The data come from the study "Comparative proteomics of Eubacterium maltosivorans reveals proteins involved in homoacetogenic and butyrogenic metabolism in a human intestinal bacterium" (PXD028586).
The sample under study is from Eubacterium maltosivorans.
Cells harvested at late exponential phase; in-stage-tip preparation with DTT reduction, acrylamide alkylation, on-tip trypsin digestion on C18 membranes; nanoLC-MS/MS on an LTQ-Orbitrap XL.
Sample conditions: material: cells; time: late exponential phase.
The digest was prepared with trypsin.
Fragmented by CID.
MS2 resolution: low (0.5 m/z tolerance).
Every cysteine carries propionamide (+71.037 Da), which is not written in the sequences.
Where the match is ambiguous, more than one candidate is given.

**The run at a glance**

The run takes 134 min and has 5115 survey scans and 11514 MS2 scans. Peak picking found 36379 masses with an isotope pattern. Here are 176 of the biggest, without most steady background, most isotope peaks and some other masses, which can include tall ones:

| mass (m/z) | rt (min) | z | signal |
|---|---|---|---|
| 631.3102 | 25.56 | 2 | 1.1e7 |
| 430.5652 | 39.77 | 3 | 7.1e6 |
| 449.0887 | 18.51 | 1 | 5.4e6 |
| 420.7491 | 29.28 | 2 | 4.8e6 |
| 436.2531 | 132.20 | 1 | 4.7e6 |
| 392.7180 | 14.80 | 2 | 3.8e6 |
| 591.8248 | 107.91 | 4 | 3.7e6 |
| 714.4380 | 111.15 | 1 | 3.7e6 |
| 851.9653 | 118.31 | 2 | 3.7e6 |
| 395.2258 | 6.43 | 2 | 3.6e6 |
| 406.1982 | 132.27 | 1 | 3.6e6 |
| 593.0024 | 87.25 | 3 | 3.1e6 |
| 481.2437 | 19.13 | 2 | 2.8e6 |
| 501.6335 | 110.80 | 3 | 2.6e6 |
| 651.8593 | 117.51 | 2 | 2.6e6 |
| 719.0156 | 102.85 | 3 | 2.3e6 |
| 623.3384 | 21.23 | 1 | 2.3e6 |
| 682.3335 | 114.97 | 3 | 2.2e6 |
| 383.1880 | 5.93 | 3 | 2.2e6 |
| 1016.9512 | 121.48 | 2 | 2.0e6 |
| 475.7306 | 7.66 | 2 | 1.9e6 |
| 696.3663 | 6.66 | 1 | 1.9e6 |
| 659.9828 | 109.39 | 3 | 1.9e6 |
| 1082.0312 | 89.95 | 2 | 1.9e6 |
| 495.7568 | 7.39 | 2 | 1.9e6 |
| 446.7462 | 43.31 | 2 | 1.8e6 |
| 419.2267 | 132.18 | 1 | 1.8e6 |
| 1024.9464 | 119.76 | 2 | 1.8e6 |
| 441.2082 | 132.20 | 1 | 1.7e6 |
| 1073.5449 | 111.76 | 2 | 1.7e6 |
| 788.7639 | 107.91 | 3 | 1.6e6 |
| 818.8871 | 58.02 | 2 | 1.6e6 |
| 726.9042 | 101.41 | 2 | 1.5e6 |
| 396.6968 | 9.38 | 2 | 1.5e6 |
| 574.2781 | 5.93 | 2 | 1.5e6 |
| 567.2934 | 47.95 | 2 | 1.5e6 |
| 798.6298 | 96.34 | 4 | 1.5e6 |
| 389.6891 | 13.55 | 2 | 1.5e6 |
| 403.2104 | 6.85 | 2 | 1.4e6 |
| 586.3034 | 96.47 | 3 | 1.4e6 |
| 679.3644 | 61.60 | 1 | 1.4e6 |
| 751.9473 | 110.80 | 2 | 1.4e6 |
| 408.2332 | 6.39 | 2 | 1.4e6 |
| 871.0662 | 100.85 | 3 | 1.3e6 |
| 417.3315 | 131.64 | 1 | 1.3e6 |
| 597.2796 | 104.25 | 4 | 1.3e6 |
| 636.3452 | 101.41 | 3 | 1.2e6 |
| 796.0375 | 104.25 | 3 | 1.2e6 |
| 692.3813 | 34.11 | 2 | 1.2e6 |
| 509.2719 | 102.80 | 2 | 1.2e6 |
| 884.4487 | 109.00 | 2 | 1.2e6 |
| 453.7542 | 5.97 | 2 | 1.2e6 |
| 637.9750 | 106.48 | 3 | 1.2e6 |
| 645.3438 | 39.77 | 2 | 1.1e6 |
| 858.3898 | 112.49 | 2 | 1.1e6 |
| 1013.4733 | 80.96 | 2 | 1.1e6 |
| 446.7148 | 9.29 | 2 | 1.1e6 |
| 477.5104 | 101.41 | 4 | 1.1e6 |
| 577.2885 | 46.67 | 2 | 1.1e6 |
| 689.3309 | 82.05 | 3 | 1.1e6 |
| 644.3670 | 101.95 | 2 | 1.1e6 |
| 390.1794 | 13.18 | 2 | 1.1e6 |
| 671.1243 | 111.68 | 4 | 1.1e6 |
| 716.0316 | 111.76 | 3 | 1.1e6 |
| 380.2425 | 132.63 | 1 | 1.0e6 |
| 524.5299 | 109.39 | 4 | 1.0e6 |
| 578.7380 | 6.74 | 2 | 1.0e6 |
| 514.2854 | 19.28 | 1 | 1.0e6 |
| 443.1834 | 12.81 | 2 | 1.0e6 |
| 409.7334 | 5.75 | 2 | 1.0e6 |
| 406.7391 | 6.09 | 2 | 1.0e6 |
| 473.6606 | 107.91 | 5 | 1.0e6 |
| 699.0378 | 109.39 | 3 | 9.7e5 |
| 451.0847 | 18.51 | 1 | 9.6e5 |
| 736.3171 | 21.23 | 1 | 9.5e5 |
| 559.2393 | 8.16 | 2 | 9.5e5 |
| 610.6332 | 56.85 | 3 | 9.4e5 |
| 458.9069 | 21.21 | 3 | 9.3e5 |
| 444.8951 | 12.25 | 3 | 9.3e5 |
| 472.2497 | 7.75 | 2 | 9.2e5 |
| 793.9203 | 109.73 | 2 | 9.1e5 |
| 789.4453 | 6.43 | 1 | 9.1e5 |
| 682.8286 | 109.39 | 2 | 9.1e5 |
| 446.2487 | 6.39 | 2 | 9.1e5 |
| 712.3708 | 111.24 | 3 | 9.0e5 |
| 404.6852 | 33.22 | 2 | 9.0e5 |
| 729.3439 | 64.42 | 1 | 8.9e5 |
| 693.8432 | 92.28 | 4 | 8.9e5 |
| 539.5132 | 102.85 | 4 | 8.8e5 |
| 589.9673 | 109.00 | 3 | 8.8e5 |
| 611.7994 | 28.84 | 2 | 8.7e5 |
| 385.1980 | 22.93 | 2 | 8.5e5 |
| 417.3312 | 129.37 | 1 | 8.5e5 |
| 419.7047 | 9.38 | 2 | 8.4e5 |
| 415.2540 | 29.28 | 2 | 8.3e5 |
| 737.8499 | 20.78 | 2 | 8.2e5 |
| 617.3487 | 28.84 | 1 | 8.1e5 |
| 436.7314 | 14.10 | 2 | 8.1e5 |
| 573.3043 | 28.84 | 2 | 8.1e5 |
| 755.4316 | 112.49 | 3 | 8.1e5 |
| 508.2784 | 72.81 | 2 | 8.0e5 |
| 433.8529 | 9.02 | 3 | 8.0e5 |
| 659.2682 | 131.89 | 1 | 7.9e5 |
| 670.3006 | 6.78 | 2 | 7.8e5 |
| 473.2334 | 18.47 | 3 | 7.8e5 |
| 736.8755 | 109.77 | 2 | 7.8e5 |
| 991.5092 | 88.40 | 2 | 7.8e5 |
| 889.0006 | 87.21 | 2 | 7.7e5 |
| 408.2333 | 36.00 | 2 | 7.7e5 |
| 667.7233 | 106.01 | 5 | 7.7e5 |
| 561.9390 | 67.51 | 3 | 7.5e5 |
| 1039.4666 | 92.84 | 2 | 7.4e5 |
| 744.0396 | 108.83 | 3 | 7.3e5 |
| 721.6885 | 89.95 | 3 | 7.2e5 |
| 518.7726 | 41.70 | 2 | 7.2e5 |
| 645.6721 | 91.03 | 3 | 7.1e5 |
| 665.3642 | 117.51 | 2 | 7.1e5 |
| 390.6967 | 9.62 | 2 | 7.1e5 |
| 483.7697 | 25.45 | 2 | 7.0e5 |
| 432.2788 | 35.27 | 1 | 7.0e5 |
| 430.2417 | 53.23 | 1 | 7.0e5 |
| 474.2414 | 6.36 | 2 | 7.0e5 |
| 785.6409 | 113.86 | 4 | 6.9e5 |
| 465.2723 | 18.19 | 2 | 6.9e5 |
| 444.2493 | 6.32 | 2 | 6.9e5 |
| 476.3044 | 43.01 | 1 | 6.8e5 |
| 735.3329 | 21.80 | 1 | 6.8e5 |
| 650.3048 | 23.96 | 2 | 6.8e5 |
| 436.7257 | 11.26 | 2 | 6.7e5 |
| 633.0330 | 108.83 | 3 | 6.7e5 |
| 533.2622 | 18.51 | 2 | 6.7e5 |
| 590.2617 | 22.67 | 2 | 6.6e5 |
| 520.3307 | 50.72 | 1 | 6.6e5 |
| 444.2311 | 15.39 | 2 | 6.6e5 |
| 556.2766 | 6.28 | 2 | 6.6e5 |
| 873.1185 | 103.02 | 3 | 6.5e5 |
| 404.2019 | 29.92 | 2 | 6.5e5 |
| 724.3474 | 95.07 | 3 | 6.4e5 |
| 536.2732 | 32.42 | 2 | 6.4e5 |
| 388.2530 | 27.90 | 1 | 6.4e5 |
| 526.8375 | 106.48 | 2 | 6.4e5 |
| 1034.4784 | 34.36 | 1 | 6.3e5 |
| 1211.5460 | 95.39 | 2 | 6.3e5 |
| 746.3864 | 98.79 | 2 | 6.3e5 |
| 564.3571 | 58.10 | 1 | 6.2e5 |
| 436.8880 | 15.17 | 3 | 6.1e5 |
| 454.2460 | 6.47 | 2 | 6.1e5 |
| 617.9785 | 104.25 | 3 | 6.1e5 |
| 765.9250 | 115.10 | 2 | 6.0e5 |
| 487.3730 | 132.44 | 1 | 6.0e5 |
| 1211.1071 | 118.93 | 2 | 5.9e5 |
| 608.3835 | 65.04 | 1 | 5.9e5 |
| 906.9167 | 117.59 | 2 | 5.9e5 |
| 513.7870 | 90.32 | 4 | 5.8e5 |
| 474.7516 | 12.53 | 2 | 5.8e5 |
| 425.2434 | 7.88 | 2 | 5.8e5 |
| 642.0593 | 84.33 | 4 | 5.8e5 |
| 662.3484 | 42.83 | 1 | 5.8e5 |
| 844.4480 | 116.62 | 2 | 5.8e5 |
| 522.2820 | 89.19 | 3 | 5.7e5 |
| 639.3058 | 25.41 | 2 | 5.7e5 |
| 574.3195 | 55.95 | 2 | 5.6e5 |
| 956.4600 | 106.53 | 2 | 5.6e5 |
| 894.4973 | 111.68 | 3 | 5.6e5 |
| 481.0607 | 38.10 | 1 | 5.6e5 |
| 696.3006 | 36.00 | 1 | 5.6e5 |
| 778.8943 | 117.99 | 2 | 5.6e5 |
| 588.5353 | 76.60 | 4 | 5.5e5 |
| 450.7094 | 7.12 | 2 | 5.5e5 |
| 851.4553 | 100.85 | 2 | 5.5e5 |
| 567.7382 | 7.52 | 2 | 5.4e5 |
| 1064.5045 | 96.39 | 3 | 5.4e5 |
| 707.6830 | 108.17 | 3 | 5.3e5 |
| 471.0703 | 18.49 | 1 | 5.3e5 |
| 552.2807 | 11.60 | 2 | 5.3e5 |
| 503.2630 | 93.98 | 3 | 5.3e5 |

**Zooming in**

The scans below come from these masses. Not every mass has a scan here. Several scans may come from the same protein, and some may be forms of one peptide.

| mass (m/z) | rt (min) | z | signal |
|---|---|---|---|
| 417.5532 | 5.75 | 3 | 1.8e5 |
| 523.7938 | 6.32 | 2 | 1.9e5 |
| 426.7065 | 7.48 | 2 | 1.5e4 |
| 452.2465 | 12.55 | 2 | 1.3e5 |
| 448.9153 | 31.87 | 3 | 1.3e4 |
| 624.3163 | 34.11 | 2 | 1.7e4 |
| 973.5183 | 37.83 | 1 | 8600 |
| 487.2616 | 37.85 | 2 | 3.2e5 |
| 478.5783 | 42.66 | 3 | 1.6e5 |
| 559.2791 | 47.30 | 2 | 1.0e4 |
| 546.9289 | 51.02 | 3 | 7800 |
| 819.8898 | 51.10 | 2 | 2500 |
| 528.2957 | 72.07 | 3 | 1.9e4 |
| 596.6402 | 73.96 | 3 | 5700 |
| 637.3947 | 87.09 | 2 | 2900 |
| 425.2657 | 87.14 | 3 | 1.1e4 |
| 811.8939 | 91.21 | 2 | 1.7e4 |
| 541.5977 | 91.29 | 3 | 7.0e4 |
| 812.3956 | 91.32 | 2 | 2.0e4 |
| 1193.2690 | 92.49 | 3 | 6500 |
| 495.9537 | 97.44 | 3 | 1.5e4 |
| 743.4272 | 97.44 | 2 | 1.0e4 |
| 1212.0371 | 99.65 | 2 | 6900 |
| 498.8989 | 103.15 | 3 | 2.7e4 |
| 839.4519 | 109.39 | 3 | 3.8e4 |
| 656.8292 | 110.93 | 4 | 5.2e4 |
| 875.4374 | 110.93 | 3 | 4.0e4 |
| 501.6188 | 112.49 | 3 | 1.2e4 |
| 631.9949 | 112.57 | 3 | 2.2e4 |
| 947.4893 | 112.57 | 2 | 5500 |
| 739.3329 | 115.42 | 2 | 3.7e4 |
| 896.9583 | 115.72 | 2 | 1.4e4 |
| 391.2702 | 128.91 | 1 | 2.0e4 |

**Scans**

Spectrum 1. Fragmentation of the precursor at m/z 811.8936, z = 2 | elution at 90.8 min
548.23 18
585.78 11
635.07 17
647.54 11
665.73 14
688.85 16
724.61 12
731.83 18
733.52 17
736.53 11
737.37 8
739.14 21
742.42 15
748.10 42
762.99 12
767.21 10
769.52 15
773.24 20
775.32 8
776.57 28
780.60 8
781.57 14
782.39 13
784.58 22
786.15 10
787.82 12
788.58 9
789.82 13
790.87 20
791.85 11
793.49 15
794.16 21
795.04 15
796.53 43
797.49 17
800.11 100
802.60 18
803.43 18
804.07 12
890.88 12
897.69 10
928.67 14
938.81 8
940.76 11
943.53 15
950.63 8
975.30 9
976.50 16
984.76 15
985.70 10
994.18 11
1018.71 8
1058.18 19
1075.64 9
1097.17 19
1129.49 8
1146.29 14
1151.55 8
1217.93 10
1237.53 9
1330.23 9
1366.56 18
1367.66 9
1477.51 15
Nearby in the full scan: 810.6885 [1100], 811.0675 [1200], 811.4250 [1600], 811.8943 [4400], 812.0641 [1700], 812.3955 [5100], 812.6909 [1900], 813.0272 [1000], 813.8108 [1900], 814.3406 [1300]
Proposed sequence: KQENFAEEVAAQMK (99%)
From: Elongation factor Ts (tsf, A0A2A5TA19)
Assignments:
| m/z | ion |
|---|---|
| 548.23 | y5 |
| 647.54 | y6 or b5 |
| 748.10 | y13++ |
| 776.57 | y7 |
| 976.50 | y9 or b8 |
| 1075.64 | b9 |
| 1129.49 | b10-NH3 |
| 1237.53 | y11 |
| 1366.56 | y12 |
| 1367.66 | y12 M+1 |

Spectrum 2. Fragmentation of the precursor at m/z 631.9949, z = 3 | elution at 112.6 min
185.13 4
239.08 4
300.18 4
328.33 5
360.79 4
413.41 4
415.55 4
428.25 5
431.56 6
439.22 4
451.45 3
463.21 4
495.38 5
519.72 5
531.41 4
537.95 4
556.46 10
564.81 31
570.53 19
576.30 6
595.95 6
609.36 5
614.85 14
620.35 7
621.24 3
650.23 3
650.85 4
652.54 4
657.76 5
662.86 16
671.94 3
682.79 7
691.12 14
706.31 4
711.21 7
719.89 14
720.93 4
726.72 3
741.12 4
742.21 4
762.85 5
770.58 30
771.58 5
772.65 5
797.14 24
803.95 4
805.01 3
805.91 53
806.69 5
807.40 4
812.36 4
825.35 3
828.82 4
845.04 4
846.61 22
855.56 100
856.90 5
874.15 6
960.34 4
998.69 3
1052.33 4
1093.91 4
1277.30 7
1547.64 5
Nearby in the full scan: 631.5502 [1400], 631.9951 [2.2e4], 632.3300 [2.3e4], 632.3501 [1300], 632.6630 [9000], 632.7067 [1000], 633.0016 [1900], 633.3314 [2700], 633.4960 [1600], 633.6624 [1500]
Proposed sequence: ALVATDGDIQKAMEYLR (99%)
From: Elongation factor Ts (tsf, A0A2A5TA19)
Assignments:
| m/z | ion |
|---|---|
| 185.13 | b2 |
| 451.45 | y3 |
| 519.72 | y8++ |
| 556.46 | b11++ |
| 564.81 | y15-H2O+++ |
| 570.53 | y15+++ |
| 576.30 | y9++ |
| 657.76 | b13++ |
| 719.89 | y12++ |
| 770.58 | y13++ |
| 797.14 | y14-H2O++ |
| 803.95 | b15++ |
| 805.91 | y14++ |
| 846.61 | y15-H2O++ |
| 855.56 | y15++ |

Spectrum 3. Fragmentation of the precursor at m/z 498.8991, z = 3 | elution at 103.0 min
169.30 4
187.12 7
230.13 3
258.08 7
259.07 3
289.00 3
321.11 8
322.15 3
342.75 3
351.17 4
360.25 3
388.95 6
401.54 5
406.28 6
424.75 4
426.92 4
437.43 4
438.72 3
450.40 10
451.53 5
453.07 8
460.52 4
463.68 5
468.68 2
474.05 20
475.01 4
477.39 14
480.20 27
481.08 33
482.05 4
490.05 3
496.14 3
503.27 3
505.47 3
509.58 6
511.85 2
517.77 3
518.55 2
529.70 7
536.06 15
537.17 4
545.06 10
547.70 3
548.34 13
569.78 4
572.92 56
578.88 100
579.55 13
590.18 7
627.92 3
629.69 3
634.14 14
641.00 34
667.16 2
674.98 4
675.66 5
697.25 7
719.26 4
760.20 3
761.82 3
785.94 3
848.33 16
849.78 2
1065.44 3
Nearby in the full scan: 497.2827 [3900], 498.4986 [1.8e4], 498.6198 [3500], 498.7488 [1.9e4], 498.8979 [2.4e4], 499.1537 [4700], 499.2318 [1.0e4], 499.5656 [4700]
Proposed sequence: QENFAEEVAAQMK (99%)
From: Elongation factor Ts (tsf, A0A2A5TA19)
Assignments:
| m/z | ion |
|---|---|
| 230.13 | a2 |
| 258.08 | b2 |
| 360.25 | b6++ |
| 388.95 | y7++ |
| 406.28 | y3 |
| 424.75 | b7++ |
| 453.07 | y8++ |
| 474.05 | b8++ |
| 477.39 | y4 |
| 480.20 | y9-NH3++ or y9-H2O++ |
| 545.06 | b10++ |
| 548.34 | y5 |
| 590.18 | b5 |
| 719.26 | b6 |
| 848.33 | b7 |

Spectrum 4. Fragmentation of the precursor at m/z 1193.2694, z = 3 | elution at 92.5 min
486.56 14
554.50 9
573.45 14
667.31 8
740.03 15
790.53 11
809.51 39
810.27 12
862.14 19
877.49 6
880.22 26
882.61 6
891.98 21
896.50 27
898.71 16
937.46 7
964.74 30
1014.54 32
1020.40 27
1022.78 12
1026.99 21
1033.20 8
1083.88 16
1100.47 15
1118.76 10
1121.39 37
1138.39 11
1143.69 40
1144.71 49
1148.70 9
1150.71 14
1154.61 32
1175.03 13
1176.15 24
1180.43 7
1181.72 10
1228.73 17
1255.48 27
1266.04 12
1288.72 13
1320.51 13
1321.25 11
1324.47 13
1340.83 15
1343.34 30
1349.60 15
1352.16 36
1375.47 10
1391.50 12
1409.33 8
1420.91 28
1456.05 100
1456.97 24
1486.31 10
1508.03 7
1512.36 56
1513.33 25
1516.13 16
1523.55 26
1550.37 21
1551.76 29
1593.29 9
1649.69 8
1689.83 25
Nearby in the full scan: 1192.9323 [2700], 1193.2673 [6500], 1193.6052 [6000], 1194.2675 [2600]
Proposed sequence: DVAMHIAAANPTYVSKEEVPEAEVEHEKEILK picked at isotope +1 (80%) or DVAMHIAAAN(+0.98)PTYVSKEEVPEAEVEHEKEILK (10%)
The extra dalton could be deamidation or an isotope peak.
From: Elongation factor Ts (tsf, A0A2A5TA19)
Assignments (best match):
| m/z | ion |
|---|---|
| 667.31 | b6 |
| 809.51 | b8 |
| 880.22 | b9 |
| 896.50 | y7 |
| 1121.39 | y30+++ |
| 1154.61 | y31+++ |
| 1324.47 | y11 |
| 1349.60 | y23++ |
| 1456.05 | y26++ |
| 1512.36 | y27++ |
| 1523.55 | b15-H2O |
| 1649.69 | y14 |

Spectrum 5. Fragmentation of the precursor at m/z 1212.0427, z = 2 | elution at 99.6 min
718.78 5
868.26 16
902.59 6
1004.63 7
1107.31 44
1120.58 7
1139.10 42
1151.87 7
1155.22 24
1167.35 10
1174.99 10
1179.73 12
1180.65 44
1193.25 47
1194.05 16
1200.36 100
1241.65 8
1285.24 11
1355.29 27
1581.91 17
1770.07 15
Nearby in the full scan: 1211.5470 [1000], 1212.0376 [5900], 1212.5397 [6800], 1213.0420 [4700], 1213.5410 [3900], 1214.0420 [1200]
Proposed sequence: unassigned

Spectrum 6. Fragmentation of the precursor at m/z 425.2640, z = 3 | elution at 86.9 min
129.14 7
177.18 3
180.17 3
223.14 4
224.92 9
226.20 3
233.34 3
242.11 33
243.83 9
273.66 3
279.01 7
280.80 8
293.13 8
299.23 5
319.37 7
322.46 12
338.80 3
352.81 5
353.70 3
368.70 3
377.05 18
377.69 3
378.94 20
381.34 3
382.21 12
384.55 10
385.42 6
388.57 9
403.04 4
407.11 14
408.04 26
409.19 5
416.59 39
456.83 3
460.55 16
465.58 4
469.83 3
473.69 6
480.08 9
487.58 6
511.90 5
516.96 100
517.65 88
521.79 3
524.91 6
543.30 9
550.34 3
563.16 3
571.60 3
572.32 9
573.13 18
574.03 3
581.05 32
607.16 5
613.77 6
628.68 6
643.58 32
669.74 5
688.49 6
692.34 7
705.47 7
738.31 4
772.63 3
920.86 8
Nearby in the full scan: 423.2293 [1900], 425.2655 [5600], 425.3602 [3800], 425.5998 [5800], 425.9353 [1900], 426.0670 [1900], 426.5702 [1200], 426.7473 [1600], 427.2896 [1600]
Proposed sequence: IQIFEGVVLKK (99%)
From: Large ribosomal subunit protein bL19 (rplS, A0A4P9CCZ9)
Assignments:
| m/z | ion |
|---|---|
| 242.11 | b2 |
| 322.46 | y6++ |
| 388.57 | y3 |
| 460.55 | y8++ |
| 487.58 | y4 |
| 516.96 | y9++ |
| 572.32 | y10-H2O++ or y10-NH3++ |
| 581.05 | y10++ |
| 643.58 | y6 |
| 688.49 | b6 |
| 772.63 | y7 |

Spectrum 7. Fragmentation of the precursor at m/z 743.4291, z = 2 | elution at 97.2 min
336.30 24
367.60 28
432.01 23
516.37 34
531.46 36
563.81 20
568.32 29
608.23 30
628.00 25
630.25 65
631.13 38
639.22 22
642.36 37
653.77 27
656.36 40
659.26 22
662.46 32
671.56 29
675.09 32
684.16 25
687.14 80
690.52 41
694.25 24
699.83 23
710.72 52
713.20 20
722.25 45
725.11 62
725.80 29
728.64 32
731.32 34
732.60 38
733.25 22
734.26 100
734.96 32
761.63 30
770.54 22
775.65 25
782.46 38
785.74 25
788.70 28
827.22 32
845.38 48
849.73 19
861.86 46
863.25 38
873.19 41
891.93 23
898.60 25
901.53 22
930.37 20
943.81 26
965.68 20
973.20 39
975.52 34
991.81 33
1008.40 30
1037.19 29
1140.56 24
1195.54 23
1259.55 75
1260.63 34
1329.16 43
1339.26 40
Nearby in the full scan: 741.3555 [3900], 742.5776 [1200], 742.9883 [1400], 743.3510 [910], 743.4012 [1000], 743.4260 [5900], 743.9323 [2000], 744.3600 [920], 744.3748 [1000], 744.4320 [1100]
Proposed sequence: ILGEGDLEKALTVK (99%)
From: Large ribosomal subunit protein uL15 (rplO, A0A4P9C8A2)
Assignments:
| m/z | ion |
|---|---|
| 531.46 | y5 |
| 630.25 | y12++ |
| 659.26 | y6 |
| 687.14 | y13++ |
| 734.26 | precursor-H2O++ |
| 827.22 | b8 |
| 901.53 | y8 |
| 1008.40 | b10-H2O |
| 1259.55 | y12 |
| 1260.63 | y12 M+1 |

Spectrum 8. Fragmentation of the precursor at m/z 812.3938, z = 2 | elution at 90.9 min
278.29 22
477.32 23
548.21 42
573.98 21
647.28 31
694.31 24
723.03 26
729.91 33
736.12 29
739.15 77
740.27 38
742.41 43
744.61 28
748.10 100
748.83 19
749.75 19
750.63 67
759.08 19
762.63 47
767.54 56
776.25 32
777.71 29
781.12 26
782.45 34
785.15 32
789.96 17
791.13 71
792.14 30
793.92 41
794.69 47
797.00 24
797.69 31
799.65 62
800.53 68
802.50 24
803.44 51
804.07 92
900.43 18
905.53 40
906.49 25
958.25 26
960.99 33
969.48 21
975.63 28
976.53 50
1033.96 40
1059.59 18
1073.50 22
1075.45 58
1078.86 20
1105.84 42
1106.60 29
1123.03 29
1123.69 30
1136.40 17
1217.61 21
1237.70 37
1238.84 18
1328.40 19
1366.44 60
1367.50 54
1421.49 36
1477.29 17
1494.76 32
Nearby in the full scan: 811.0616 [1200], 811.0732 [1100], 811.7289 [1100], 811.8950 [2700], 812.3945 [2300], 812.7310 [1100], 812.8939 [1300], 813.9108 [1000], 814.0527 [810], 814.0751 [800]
Proposed sequence: KQENFAEEVAAQMK picked at isotope +1 (90%)
From: Elongation factor Ts (tsf, A0A2A5TA19)
Assignments:
| m/z | ion |
|---|---|
| 278.29 | y2 |
| 477.32 | y4 |
| 548.21 | y5 |
| 573.98 | b10++ |
| 647.28 | b5 or y6 |
| 748.10 | y13++ |
| 776.25 | y7 |
| 905.53 | y8 |
| 906.49 | y8 M+1 |
| 976.53 | y9 |
| 1075.45 | b9 |
| 1123.69 | y10 |
| 1217.61 | b11 |
| 1237.70 | y11 |
| 1238.84 | y11 M+1 |
| 1366.44 | y12 |
| 1367.50 | y12 M+1 |
| 1494.76 | y13 |

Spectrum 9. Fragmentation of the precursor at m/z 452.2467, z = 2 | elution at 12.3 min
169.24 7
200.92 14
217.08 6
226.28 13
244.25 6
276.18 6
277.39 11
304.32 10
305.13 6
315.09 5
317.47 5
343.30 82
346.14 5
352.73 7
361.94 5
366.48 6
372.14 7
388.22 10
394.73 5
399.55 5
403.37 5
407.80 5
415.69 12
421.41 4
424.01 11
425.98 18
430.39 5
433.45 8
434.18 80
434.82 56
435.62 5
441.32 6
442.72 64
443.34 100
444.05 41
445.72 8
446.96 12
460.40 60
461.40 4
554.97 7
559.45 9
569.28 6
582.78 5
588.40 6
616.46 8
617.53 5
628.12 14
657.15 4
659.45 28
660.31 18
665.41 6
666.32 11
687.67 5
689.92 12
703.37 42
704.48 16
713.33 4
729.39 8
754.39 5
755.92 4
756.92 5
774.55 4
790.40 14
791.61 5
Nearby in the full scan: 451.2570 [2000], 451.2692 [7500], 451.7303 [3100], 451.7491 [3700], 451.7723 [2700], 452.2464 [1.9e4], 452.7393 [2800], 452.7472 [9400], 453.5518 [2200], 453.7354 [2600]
Proposed sequence: ISSGVGVER (98%)
From: Large ribosomal subunit protein bL19 (rplS, A0A4P9CCZ9)
Assignments:
| m/z | ion |
|---|---|
| 200.92 | b2 |
| 304.32 | y2 |
| 403.37 | y3 |
| 443.34 | precursor-H2O++ |
| 460.40 | y4 |
| 461.40 | y4 M+1 |
| 559.45 | y5 |
| 616.46 | y6 |
| 703.37 | y7 |
| 704.48 | y7 M+1 |
| 729.39 | b8 |
| 790.40 | y8 |

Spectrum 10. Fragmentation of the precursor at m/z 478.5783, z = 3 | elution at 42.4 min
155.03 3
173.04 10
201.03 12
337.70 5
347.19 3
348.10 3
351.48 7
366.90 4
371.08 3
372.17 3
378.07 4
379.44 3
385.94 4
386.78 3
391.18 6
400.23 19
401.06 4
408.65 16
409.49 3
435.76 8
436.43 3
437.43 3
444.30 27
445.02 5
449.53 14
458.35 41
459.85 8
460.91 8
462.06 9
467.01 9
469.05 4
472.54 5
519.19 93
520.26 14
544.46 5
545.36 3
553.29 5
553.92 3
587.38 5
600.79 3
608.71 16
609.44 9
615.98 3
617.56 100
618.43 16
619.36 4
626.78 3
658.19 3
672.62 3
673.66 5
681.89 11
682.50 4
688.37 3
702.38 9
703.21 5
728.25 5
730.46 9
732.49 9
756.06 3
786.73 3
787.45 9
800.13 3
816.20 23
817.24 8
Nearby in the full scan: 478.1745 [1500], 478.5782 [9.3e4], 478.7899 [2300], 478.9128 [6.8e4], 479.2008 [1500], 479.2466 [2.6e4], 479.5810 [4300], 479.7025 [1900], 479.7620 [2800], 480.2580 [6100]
Proposed sequence: AEKPEFNVGDTVK (99%)
From: Large ribosomal subunit protein bL19 (rplS, A0A4P9CCZ9)
Assignments:
| m/z | ion |
|---|---|
| 173.04 | a2 |
| 201.03 | b2 |
| 347.19 | y3 |
| 408.65 | b7++ |
| 444.30 | y4-H2O |
| 458.35 | b8++ |
| 462.06 | y4 |
| 519.19 | y5 |
| 520.26 | y5 M+1 |
| 553.29 | y10++ |
| 617.56 | y11++ |
| 681.89 | y12++ |
| 702.38 | b6 |
| 703.21 | b6 M+1 |
| 732.49 | y7 |
| 816.20 | b7 |
| 817.24 | b7 M+1 |

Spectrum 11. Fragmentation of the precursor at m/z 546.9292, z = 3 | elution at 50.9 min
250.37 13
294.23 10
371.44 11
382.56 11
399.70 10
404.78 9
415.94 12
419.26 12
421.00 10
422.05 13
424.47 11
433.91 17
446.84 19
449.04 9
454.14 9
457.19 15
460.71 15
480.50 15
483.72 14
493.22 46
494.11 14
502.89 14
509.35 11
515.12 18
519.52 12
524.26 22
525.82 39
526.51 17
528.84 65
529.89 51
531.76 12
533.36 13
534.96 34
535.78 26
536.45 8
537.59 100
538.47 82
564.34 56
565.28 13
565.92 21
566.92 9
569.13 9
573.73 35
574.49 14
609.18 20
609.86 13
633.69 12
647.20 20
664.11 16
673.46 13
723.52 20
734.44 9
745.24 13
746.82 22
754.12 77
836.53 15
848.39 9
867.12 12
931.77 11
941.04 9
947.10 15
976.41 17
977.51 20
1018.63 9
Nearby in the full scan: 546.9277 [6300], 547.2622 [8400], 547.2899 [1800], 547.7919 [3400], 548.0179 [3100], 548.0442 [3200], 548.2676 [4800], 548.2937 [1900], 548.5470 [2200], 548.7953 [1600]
Proposed sequence: KQENFAEEVAAQM(+15.99)K (99%)
From: Elongation factor Ts (tsf, A0A2A5TA19)
Assignments:
| m/z | ion |
|---|---|
| 294.23 | y2 |
| 422.05 | y3 |
| 424.47 | b7++ |
| 493.22 | y4 |
| 494.11 | y4 M+1 |
| 564.34 | y5 |
| 565.28 | y5 M+1 |
| 573.73 | b10++ |
| 609.18 | b11++ |
| 647.20 | b5 |
| 673.46 | b12++ |
| 746.82 | b13++ or y13-H2O++ |
| 976.41 | b8 |

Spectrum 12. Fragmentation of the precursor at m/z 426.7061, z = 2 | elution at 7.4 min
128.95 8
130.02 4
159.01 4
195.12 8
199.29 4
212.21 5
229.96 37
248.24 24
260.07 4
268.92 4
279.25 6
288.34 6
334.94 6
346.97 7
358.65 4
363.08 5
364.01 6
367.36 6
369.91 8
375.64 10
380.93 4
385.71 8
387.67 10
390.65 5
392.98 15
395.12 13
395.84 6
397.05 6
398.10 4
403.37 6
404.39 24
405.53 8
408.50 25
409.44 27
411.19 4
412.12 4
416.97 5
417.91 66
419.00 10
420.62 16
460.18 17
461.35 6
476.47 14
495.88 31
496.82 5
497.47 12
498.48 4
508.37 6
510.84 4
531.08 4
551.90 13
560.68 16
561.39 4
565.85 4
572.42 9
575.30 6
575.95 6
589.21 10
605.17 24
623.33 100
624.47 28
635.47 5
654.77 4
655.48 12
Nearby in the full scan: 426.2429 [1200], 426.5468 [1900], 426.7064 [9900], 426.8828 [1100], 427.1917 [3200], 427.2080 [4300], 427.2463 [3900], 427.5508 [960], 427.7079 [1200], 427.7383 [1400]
Proposed sequence: TQYPDTK (50%)
From: DUF2142 domain-containing protein (CPZ25_009705, A0A2A5TCN9), if the peptide is right
Assignments:
| m/z | ion |
|---|---|
| 229.96 | b2 |
| 248.24 | y2 |
| 363.08 | y3 |
| 392.98 | b3 |
| 417.91 | precursor-H2O++ |
| 460.18 | y4 |
| 461.35 | y4 M+1 |
| 605.17 | b5 |
| 623.33 | y5 |
| 624.47 | y5 M+1 |

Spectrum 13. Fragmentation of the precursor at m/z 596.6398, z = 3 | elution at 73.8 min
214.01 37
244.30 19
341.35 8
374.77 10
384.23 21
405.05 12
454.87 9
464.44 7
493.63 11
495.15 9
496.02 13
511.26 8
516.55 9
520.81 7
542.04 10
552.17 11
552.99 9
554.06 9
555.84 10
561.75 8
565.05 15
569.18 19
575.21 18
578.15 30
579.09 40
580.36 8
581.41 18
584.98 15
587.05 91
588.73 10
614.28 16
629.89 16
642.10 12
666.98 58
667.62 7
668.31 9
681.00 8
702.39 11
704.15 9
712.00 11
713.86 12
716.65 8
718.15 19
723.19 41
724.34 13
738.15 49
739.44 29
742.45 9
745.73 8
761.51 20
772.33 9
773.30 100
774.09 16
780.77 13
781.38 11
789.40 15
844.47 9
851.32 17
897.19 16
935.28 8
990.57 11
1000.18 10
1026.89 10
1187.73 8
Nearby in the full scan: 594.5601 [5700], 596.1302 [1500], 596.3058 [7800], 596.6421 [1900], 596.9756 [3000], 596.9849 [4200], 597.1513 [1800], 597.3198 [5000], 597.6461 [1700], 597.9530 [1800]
Proposed sequence: GAIAAAGEVGTVDEWGKR picked at isotope +1 (70%)
From: Small ribosomal subunit protein bS6 (rpsF, A0A4V1GM68), if the peptide is right
Assignments:
| m/z | ion |
|---|---|
| 214.01 | a3 |
| 384.23 | b5 |
| 496.02 | y8++ |
| 666.98 | y12++ |
| 702.39 | y13++ |
| 738.15 | y14++ |
| 772.33 | y6-H2O |
| 773.30 | y15++ |
| 990.57 | y8 |

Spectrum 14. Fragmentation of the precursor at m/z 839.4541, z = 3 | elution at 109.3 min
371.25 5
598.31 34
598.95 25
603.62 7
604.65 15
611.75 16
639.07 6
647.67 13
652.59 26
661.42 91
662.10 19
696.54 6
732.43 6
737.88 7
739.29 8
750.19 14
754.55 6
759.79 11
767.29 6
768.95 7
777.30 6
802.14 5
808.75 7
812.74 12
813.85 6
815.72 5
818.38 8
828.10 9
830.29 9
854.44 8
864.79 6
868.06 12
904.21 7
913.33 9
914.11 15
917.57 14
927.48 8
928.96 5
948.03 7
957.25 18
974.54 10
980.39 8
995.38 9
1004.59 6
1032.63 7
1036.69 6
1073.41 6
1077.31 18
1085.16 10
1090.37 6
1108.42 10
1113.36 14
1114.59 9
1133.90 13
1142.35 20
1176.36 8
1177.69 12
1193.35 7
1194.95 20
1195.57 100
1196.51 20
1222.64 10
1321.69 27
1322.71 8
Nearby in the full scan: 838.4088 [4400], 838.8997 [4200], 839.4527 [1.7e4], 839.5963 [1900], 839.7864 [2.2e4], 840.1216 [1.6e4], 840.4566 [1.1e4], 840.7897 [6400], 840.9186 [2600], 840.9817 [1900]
Proposed sequence: KLEPVESVIINVPDEYSGTVISK (99%)
From: Large ribosomal subunit assembly factor BipA (typA, A0A4P9CA65)
Assignments:
| m/z | ion |
|---|---|
| 371.25 | b3 |
| 598.31 | y11++ |
| 611.75 | b11++ |
| 647.67 | y12++ |
| 652.59 | b12-H2O++ |
| 661.42 | b12++ |
| 854.44 | y8 |
| 913.33 | b16++ |
| 948.03 | b17-H2O++ |
| 957.25 | b17++ |
| 995.38 | b9 |
| 1073.41 | y20++ |
| 1142.35 | b21++ |
| 1194.95 | y22++ |
| 1195.57 | y11 |
| 1196.51 | y11 M+1 |
| 1222.64 | b11 |
| 1321.69 | b12 |
| 1322.71 | b12 M+1 |

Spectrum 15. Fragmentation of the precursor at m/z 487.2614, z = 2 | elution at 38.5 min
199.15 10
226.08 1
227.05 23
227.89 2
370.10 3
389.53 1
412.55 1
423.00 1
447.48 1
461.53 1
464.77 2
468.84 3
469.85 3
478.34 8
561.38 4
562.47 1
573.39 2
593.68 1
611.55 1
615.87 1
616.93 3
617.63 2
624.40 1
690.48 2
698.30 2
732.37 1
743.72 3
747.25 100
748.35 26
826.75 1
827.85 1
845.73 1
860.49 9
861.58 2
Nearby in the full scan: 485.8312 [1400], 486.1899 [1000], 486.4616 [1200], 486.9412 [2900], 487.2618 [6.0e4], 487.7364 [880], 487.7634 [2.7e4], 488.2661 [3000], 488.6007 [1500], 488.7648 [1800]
Proposed sequence: ILGEGDLEK (99%)
From: Large ribosomal subunit protein uL15 (rplO, A0A4P9C8A2)
Assignments:
| m/z | ion |
|---|---|
| 199.15 | a2 |
| 227.05 | b2 |
| 478.34 | precursor-H2O++ |
| 561.38 | y5 |
| 562.47 | y5 M+1 |
| 690.48 | y6 |
| 747.25 | y7 |
| 748.35 | y7 M+1 |
| 860.49 | y8 |
| 861.58 | y8 M+1 |

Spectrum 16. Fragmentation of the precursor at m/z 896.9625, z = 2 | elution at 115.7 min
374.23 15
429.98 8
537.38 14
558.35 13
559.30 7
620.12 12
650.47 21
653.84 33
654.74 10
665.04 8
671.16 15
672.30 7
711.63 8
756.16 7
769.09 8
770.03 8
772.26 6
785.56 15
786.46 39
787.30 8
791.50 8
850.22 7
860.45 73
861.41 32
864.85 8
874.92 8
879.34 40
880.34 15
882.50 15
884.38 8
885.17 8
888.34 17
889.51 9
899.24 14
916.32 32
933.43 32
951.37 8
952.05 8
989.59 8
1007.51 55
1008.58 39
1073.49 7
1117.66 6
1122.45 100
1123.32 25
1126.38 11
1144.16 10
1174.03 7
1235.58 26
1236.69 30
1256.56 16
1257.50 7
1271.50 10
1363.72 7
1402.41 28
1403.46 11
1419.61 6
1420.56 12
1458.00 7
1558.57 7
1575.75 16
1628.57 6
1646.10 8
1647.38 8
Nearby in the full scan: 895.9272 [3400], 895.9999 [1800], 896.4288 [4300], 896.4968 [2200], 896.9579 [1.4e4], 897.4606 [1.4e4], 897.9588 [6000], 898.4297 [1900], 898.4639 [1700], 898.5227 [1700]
Proposed sequence: ANDEQLDFPILYGVAK (99%)
From: Large ribosomal subunit assembly factor BipA (typA, A0A4P9CA65)
Assignments:
| m/z | ion |
|---|---|
| 374.23 | y4 |
| 429.98 | b4 |
| 537.38 | y5 |
| 558.35 | b5 |
| 559.30 | b5 M+1 |
| 650.47 | y6 |
| 671.16 | b6 |
| 672.30 | b6 M+1 |
| 769.09 | b7-NH3 |
| 786.46 | b7 |
| 787.30 | b7 M+1 |
| 860.45 | y8 |
| 861.41 | y8 M+1 |
| 916.32 | b8-NH3 |
| 933.43 | b8 |
| 989.59 | y9-H2O |
| 1007.51 | y9 |
| 1008.58 | y9 M+1 |
| 1122.45 | y10 |
| 1123.32 | y10 M+1 |
| 1126.38 | b10-NH3 |
| 1235.58 | y11 |
| 1256.56 | b11 |
| 1257.50 | b11 M+1 |
| 1363.72 | y12 |
| 1419.61 | b12 |
| 1558.57 | b14-NH3 |
| 1575.75 | b14 |
| 1628.57 | b15-H2O |

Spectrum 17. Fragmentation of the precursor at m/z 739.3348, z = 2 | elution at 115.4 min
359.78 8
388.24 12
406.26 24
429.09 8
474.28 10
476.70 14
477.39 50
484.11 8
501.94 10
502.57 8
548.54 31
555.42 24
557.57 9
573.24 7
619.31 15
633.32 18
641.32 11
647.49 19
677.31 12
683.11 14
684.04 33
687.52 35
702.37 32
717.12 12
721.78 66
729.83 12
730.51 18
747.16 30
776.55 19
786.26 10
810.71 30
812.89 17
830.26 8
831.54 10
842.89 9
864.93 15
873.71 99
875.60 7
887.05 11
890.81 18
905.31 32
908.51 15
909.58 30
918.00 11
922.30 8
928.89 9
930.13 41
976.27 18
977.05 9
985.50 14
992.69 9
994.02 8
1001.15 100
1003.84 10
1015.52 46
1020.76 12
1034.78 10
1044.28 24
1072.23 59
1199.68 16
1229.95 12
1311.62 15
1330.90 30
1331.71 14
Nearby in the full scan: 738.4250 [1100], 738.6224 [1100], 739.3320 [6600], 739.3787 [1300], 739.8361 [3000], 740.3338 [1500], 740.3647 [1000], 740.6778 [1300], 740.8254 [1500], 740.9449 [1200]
Compared with scan 3, the neutral mass is about 17.02 Da lighter. Shared peaks include that scan's y3, y4 and y5. Moved by the same mass: that scan's b5 to 573.24, b6 to 702.37, b7 to 831.54.
Proposed sequence: (-17.03)-QENFAEEVAAQMK (99%)
From: Elongation factor Ts (tsf, A0A2A5TA19)
Assignments:
| m/z | ion |
|---|---|
| 388.24 | y3-H2O |
| 406.26 | y3 |
| 474.28 | a4 |
| 477.39 | y4 |
| 484.11 | b4-H2O |
| 548.54 | y5 |
| 573.24 | b5 |
| 619.31 | y11++ |
| 647.49 | y6 |
| 684.04 | y12++ |
| 702.37 | b6 |
| 730.51 | precursor-H2O++ |
| 776.55 | y7 |
| 831.54 | b7 |
| 905.31 | y8 |

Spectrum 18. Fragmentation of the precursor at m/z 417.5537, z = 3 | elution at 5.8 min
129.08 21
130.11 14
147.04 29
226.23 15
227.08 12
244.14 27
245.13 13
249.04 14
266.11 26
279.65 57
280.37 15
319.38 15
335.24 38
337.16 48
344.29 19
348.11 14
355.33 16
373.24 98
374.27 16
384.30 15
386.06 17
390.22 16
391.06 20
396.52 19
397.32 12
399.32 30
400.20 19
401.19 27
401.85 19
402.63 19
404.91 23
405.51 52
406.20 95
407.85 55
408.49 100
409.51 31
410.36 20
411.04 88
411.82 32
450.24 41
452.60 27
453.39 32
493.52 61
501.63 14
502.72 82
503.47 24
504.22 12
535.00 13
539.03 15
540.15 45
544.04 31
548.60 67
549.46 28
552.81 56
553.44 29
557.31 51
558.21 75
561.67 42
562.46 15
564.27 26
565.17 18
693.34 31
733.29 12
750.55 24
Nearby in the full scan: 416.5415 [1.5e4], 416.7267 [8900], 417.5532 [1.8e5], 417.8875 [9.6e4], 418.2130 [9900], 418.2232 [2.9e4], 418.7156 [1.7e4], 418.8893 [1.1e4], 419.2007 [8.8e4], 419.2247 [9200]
Proposed sequence: HQALNEGKPEK (98%)
From: Elongation factor Ts (tsf, A0A2A5TA19)
Assignments:
| m/z | ion |
|---|---|
| 129.08 | y1-H2O |
| 147.04 | y1 |
| 266.11 | b2 |
| 279.65 | y5++ |
| 337.16 | b3 |
| 344.29 | y6++ |
| 373.24 | y3 |
| 374.27 | y3 M+1 |
| 401.19 | y7++ |
| 450.24 | b4 |
| 493.52 | y9++ |
| 552.81 | b10++ |
| 557.31 | y10++ |
| 558.21 | y5 |
| 564.27 | b5 |
| 693.34 | b6 |

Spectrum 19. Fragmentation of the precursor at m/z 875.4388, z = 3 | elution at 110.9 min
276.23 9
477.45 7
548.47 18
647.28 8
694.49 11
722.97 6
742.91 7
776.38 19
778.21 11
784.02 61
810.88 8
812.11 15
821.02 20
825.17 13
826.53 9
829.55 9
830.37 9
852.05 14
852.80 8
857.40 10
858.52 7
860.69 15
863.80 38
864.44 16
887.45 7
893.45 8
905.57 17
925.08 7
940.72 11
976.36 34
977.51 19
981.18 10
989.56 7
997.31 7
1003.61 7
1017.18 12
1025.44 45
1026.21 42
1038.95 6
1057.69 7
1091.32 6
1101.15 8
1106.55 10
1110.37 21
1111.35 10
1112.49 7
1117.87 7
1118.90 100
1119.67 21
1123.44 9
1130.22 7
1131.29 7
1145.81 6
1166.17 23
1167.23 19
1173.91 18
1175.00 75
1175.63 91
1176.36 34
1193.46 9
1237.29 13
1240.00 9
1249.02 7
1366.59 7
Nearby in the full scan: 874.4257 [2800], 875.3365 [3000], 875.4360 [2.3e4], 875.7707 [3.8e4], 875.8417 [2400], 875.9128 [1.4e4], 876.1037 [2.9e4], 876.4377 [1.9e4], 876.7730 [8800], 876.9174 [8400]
Relative to scan 1, the neutral mass is about 1001.52 Da heavier. Recurring here: that scan's y5, y7 and y12.
Proposed sequence: FQLGEGIEKKQENFAEEVAAQMK (99%)
From: Elongation factor Ts (tsf, A0A2A5TA19)
Assignments:
| m/z | ion |
|---|---|
| 276.23 | b2 |
| 477.45 | y4 |
| 548.47 | y5 |
| 647.28 | y6 |
| 694.49 | b12++ |
| 776.38 | y7 |
| 784.02 | y21+++ |
| 812.11 | y14++ |
| 825.17 | b14++ |
| 826.53 | y22+++ |
| 857.40 | b8-NH3 |
| 860.69 | b15++ |
| 887.45 | y8-H2O |
| 905.57 | y8 |
| 925.08 | b16++ |
| 940.72 | y16++ |
| 976.36 | y9 |
| 977.51 | y9 M+1 |
| 989.56 | b17++ |
| 997.31 | y17++ |
| 1025.44 | y18++ |
| 1038.95 | b18++ |
| 1101.15 | b20-H2O++ |
| 1106.55 | y10-NH3 |
| 1110.37 | b20++ |
| 1118.90 | y20++ |
| 1123.44 | y10 |
| 1173.91 | b21++ |
| 1175.00 | y21++ |
| 1240.00 | b22++ |
| 1366.59 | y12 |

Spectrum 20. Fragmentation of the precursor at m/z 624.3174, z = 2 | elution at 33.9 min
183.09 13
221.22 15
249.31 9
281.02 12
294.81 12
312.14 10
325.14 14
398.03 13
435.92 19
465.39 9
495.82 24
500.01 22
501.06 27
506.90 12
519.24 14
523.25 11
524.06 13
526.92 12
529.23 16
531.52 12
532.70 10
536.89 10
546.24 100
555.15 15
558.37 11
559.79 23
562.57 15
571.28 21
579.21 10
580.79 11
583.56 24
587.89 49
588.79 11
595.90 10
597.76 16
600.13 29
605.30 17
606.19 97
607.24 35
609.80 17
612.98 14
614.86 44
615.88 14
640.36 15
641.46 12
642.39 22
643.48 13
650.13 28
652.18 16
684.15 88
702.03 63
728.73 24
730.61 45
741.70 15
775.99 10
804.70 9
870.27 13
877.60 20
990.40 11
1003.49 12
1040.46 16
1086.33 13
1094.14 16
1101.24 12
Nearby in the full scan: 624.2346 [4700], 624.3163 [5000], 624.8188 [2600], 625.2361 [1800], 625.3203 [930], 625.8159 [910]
Proposed sequence: EQIM(+15.99)AIGENVK (99%)
From: Elongation factor Ts (tsf, A0A2A5TA19)
Assignments:
| m/z | ion |
|---|---|
| 495.82 | y9++ |
| 546.24 | y5 |
| 559.79 | y10++ |
| 571.28 | b5-H2O |
| 614.86 | precursor-H2O++ |
| 642.39 | y6-NH3 |
| 730.61 | y7 |
| 877.60 | y8 |
| 990.40 | y9 |

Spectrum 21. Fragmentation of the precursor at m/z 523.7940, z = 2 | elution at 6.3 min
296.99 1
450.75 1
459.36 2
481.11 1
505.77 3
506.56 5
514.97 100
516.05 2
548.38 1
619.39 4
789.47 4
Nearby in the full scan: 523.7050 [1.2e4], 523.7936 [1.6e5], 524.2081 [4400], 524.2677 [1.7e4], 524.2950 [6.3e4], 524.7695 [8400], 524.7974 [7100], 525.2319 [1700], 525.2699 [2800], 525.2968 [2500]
Proposed sequence: EQGLAATTKK (99%)
From: Elongation factor Ts (tsf, A0A2A5TA19)
Assignments:
| m/z | ion |
|---|---|
| 514.97 | precursor-H2O++ |
| 619.39 | y6 |
| 789.47 | y8 |

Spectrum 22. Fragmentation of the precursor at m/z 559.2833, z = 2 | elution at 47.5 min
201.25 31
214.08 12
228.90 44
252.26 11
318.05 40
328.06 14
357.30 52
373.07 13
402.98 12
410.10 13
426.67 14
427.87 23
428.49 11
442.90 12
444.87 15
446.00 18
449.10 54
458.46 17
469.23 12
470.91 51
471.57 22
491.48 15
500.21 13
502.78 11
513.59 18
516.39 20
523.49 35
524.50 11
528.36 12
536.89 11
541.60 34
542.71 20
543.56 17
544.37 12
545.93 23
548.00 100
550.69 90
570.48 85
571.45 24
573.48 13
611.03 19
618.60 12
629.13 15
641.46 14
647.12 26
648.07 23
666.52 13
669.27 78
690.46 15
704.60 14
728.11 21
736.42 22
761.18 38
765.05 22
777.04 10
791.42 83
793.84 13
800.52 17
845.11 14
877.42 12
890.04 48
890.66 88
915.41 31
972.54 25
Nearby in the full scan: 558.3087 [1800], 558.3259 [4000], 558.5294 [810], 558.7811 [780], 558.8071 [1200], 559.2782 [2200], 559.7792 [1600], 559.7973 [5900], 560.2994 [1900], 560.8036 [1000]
Proposed sequence: SDDMVVNPIK (99%)
From: Large ribosomal subunit assembly factor BipA (typA, A0A4P9CA65)
Assignments:
| m/z | ion |
|---|---|
| 318.05 | b3 |
| 357.30 | y3 |
| 449.10 | b4 |
| 470.91 | y4 |
| 548.00 | b5 |
| 570.48 | y5 |
| 571.45 | y5 M+1 |
| 629.13 | b6-H2O |
| 647.12 | b6 |
| 669.27 | y6 |
| 761.18 | b7 |
| 800.52 | y7 |
| 915.41 | y8 |

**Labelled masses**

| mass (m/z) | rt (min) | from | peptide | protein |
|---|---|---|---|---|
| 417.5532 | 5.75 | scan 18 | HQALNEGKPEK | tsf |
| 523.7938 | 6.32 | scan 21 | EQGLAATTKK | tsf |
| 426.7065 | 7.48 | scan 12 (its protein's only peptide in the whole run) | TQYPDTK (uncertain) | DUF2142 domain-containing protein (A0A2A5TCN9), if the peptide is right (rests on one peptide) |
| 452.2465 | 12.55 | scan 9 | ISSGVGVER | rplS |
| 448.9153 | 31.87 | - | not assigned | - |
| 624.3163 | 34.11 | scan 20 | EQIM(+15.99)AIGENVK | tsf |
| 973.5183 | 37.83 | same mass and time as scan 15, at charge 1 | ILGEGDLEK | rplO |
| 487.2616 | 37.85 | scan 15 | ILGEGDLEK | rplO |
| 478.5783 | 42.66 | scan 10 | AEKPEFNVGDTVK | rplS |
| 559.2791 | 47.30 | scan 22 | SDDMVVNPIK | typA |
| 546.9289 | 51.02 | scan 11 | KQENFAEEVAAQM(+15.99)K | tsf |
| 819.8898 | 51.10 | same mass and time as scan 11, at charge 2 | KQENFAEEVAAQM(+15.99)K | tsf |
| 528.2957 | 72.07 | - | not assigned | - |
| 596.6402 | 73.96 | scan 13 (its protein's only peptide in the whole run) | GAIAAAGEVGTVDEWGKR picked at isotope +1 (uncertain) | rpsF, if the peptide is right (rests on one peptide) |
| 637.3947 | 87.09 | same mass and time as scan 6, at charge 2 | IQIFEGVVLKK | rplS |
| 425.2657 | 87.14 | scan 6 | IQIFEGVVLKK | rplS |
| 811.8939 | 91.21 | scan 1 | KQENFAEEVAAQMK | tsf |
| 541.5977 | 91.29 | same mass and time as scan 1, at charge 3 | KQENFAEEVAAQMK | tsf |
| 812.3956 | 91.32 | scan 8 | KQENFAEEVAAQMK picked at isotope +1 | tsf |
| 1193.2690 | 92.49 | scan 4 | DVAMHIAAANPTYVSKEEVPEAEVEHEKEILK picked at isotope +1 (uncertain) | tsf |
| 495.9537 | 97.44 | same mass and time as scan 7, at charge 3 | ILGEGDLEKALTVK | rplO |
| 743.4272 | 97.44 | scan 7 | ILGEGDLEKALTVK | rplO |
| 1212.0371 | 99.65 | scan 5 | not assigned | - |
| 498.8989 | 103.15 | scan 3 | QENFAEEVAAQMK | tsf |
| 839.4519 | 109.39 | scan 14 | KLEPVESVIINVPDEYSGTVISK | typA |
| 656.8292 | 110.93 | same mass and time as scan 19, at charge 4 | FQLGEGIEKKQENFAEEVAAQMK | tsf |
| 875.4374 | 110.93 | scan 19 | FQLGEGIEKKQENFAEEVAAQMK | tsf |
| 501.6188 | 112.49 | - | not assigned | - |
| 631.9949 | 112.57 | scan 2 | ALVATDGDIQKAMEYLR | tsf |
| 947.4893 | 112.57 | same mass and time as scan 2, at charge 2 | ALVATDGDIQKAMEYLR | tsf |
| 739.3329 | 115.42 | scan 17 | (-17.03)-QENFAEEVAAQMK | tsf |
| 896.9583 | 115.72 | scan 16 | ANDEQLDFPILYGVAK | typA |
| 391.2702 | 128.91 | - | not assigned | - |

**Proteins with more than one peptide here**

- Scans 1, 2, 3, 4, 8, 11, 17, 18, 19, 20 and 21: 8 peptides of Elongation factor Ts (tsf, A0A2A5TA19). These scans cover residues 23-49, 94-136, 174-184 and 191-213 of its 213 residues.
- Scans 6, 9 and 10: 3 peptides of Large ribosomal subunit protein bL19 (rplS, A0A4P9CCZ9). These scans cover residues 14-26, 39-49 and 63-71 of its 113 residues.
- Scans 7 and 15: 2 peptides of Large ribosomal subunit protein uL15 (rplO, A0A4P9C8A2). These scans cover residues 112-125 of its 147 residues.
- Scans 14, 16 and 22: 3 peptides of Large ribosomal subunit assembly factor BipA (typA, A0A4P9CA65). These scans cover residues 155-170, 400-422 and 532-541 of its 605 residues.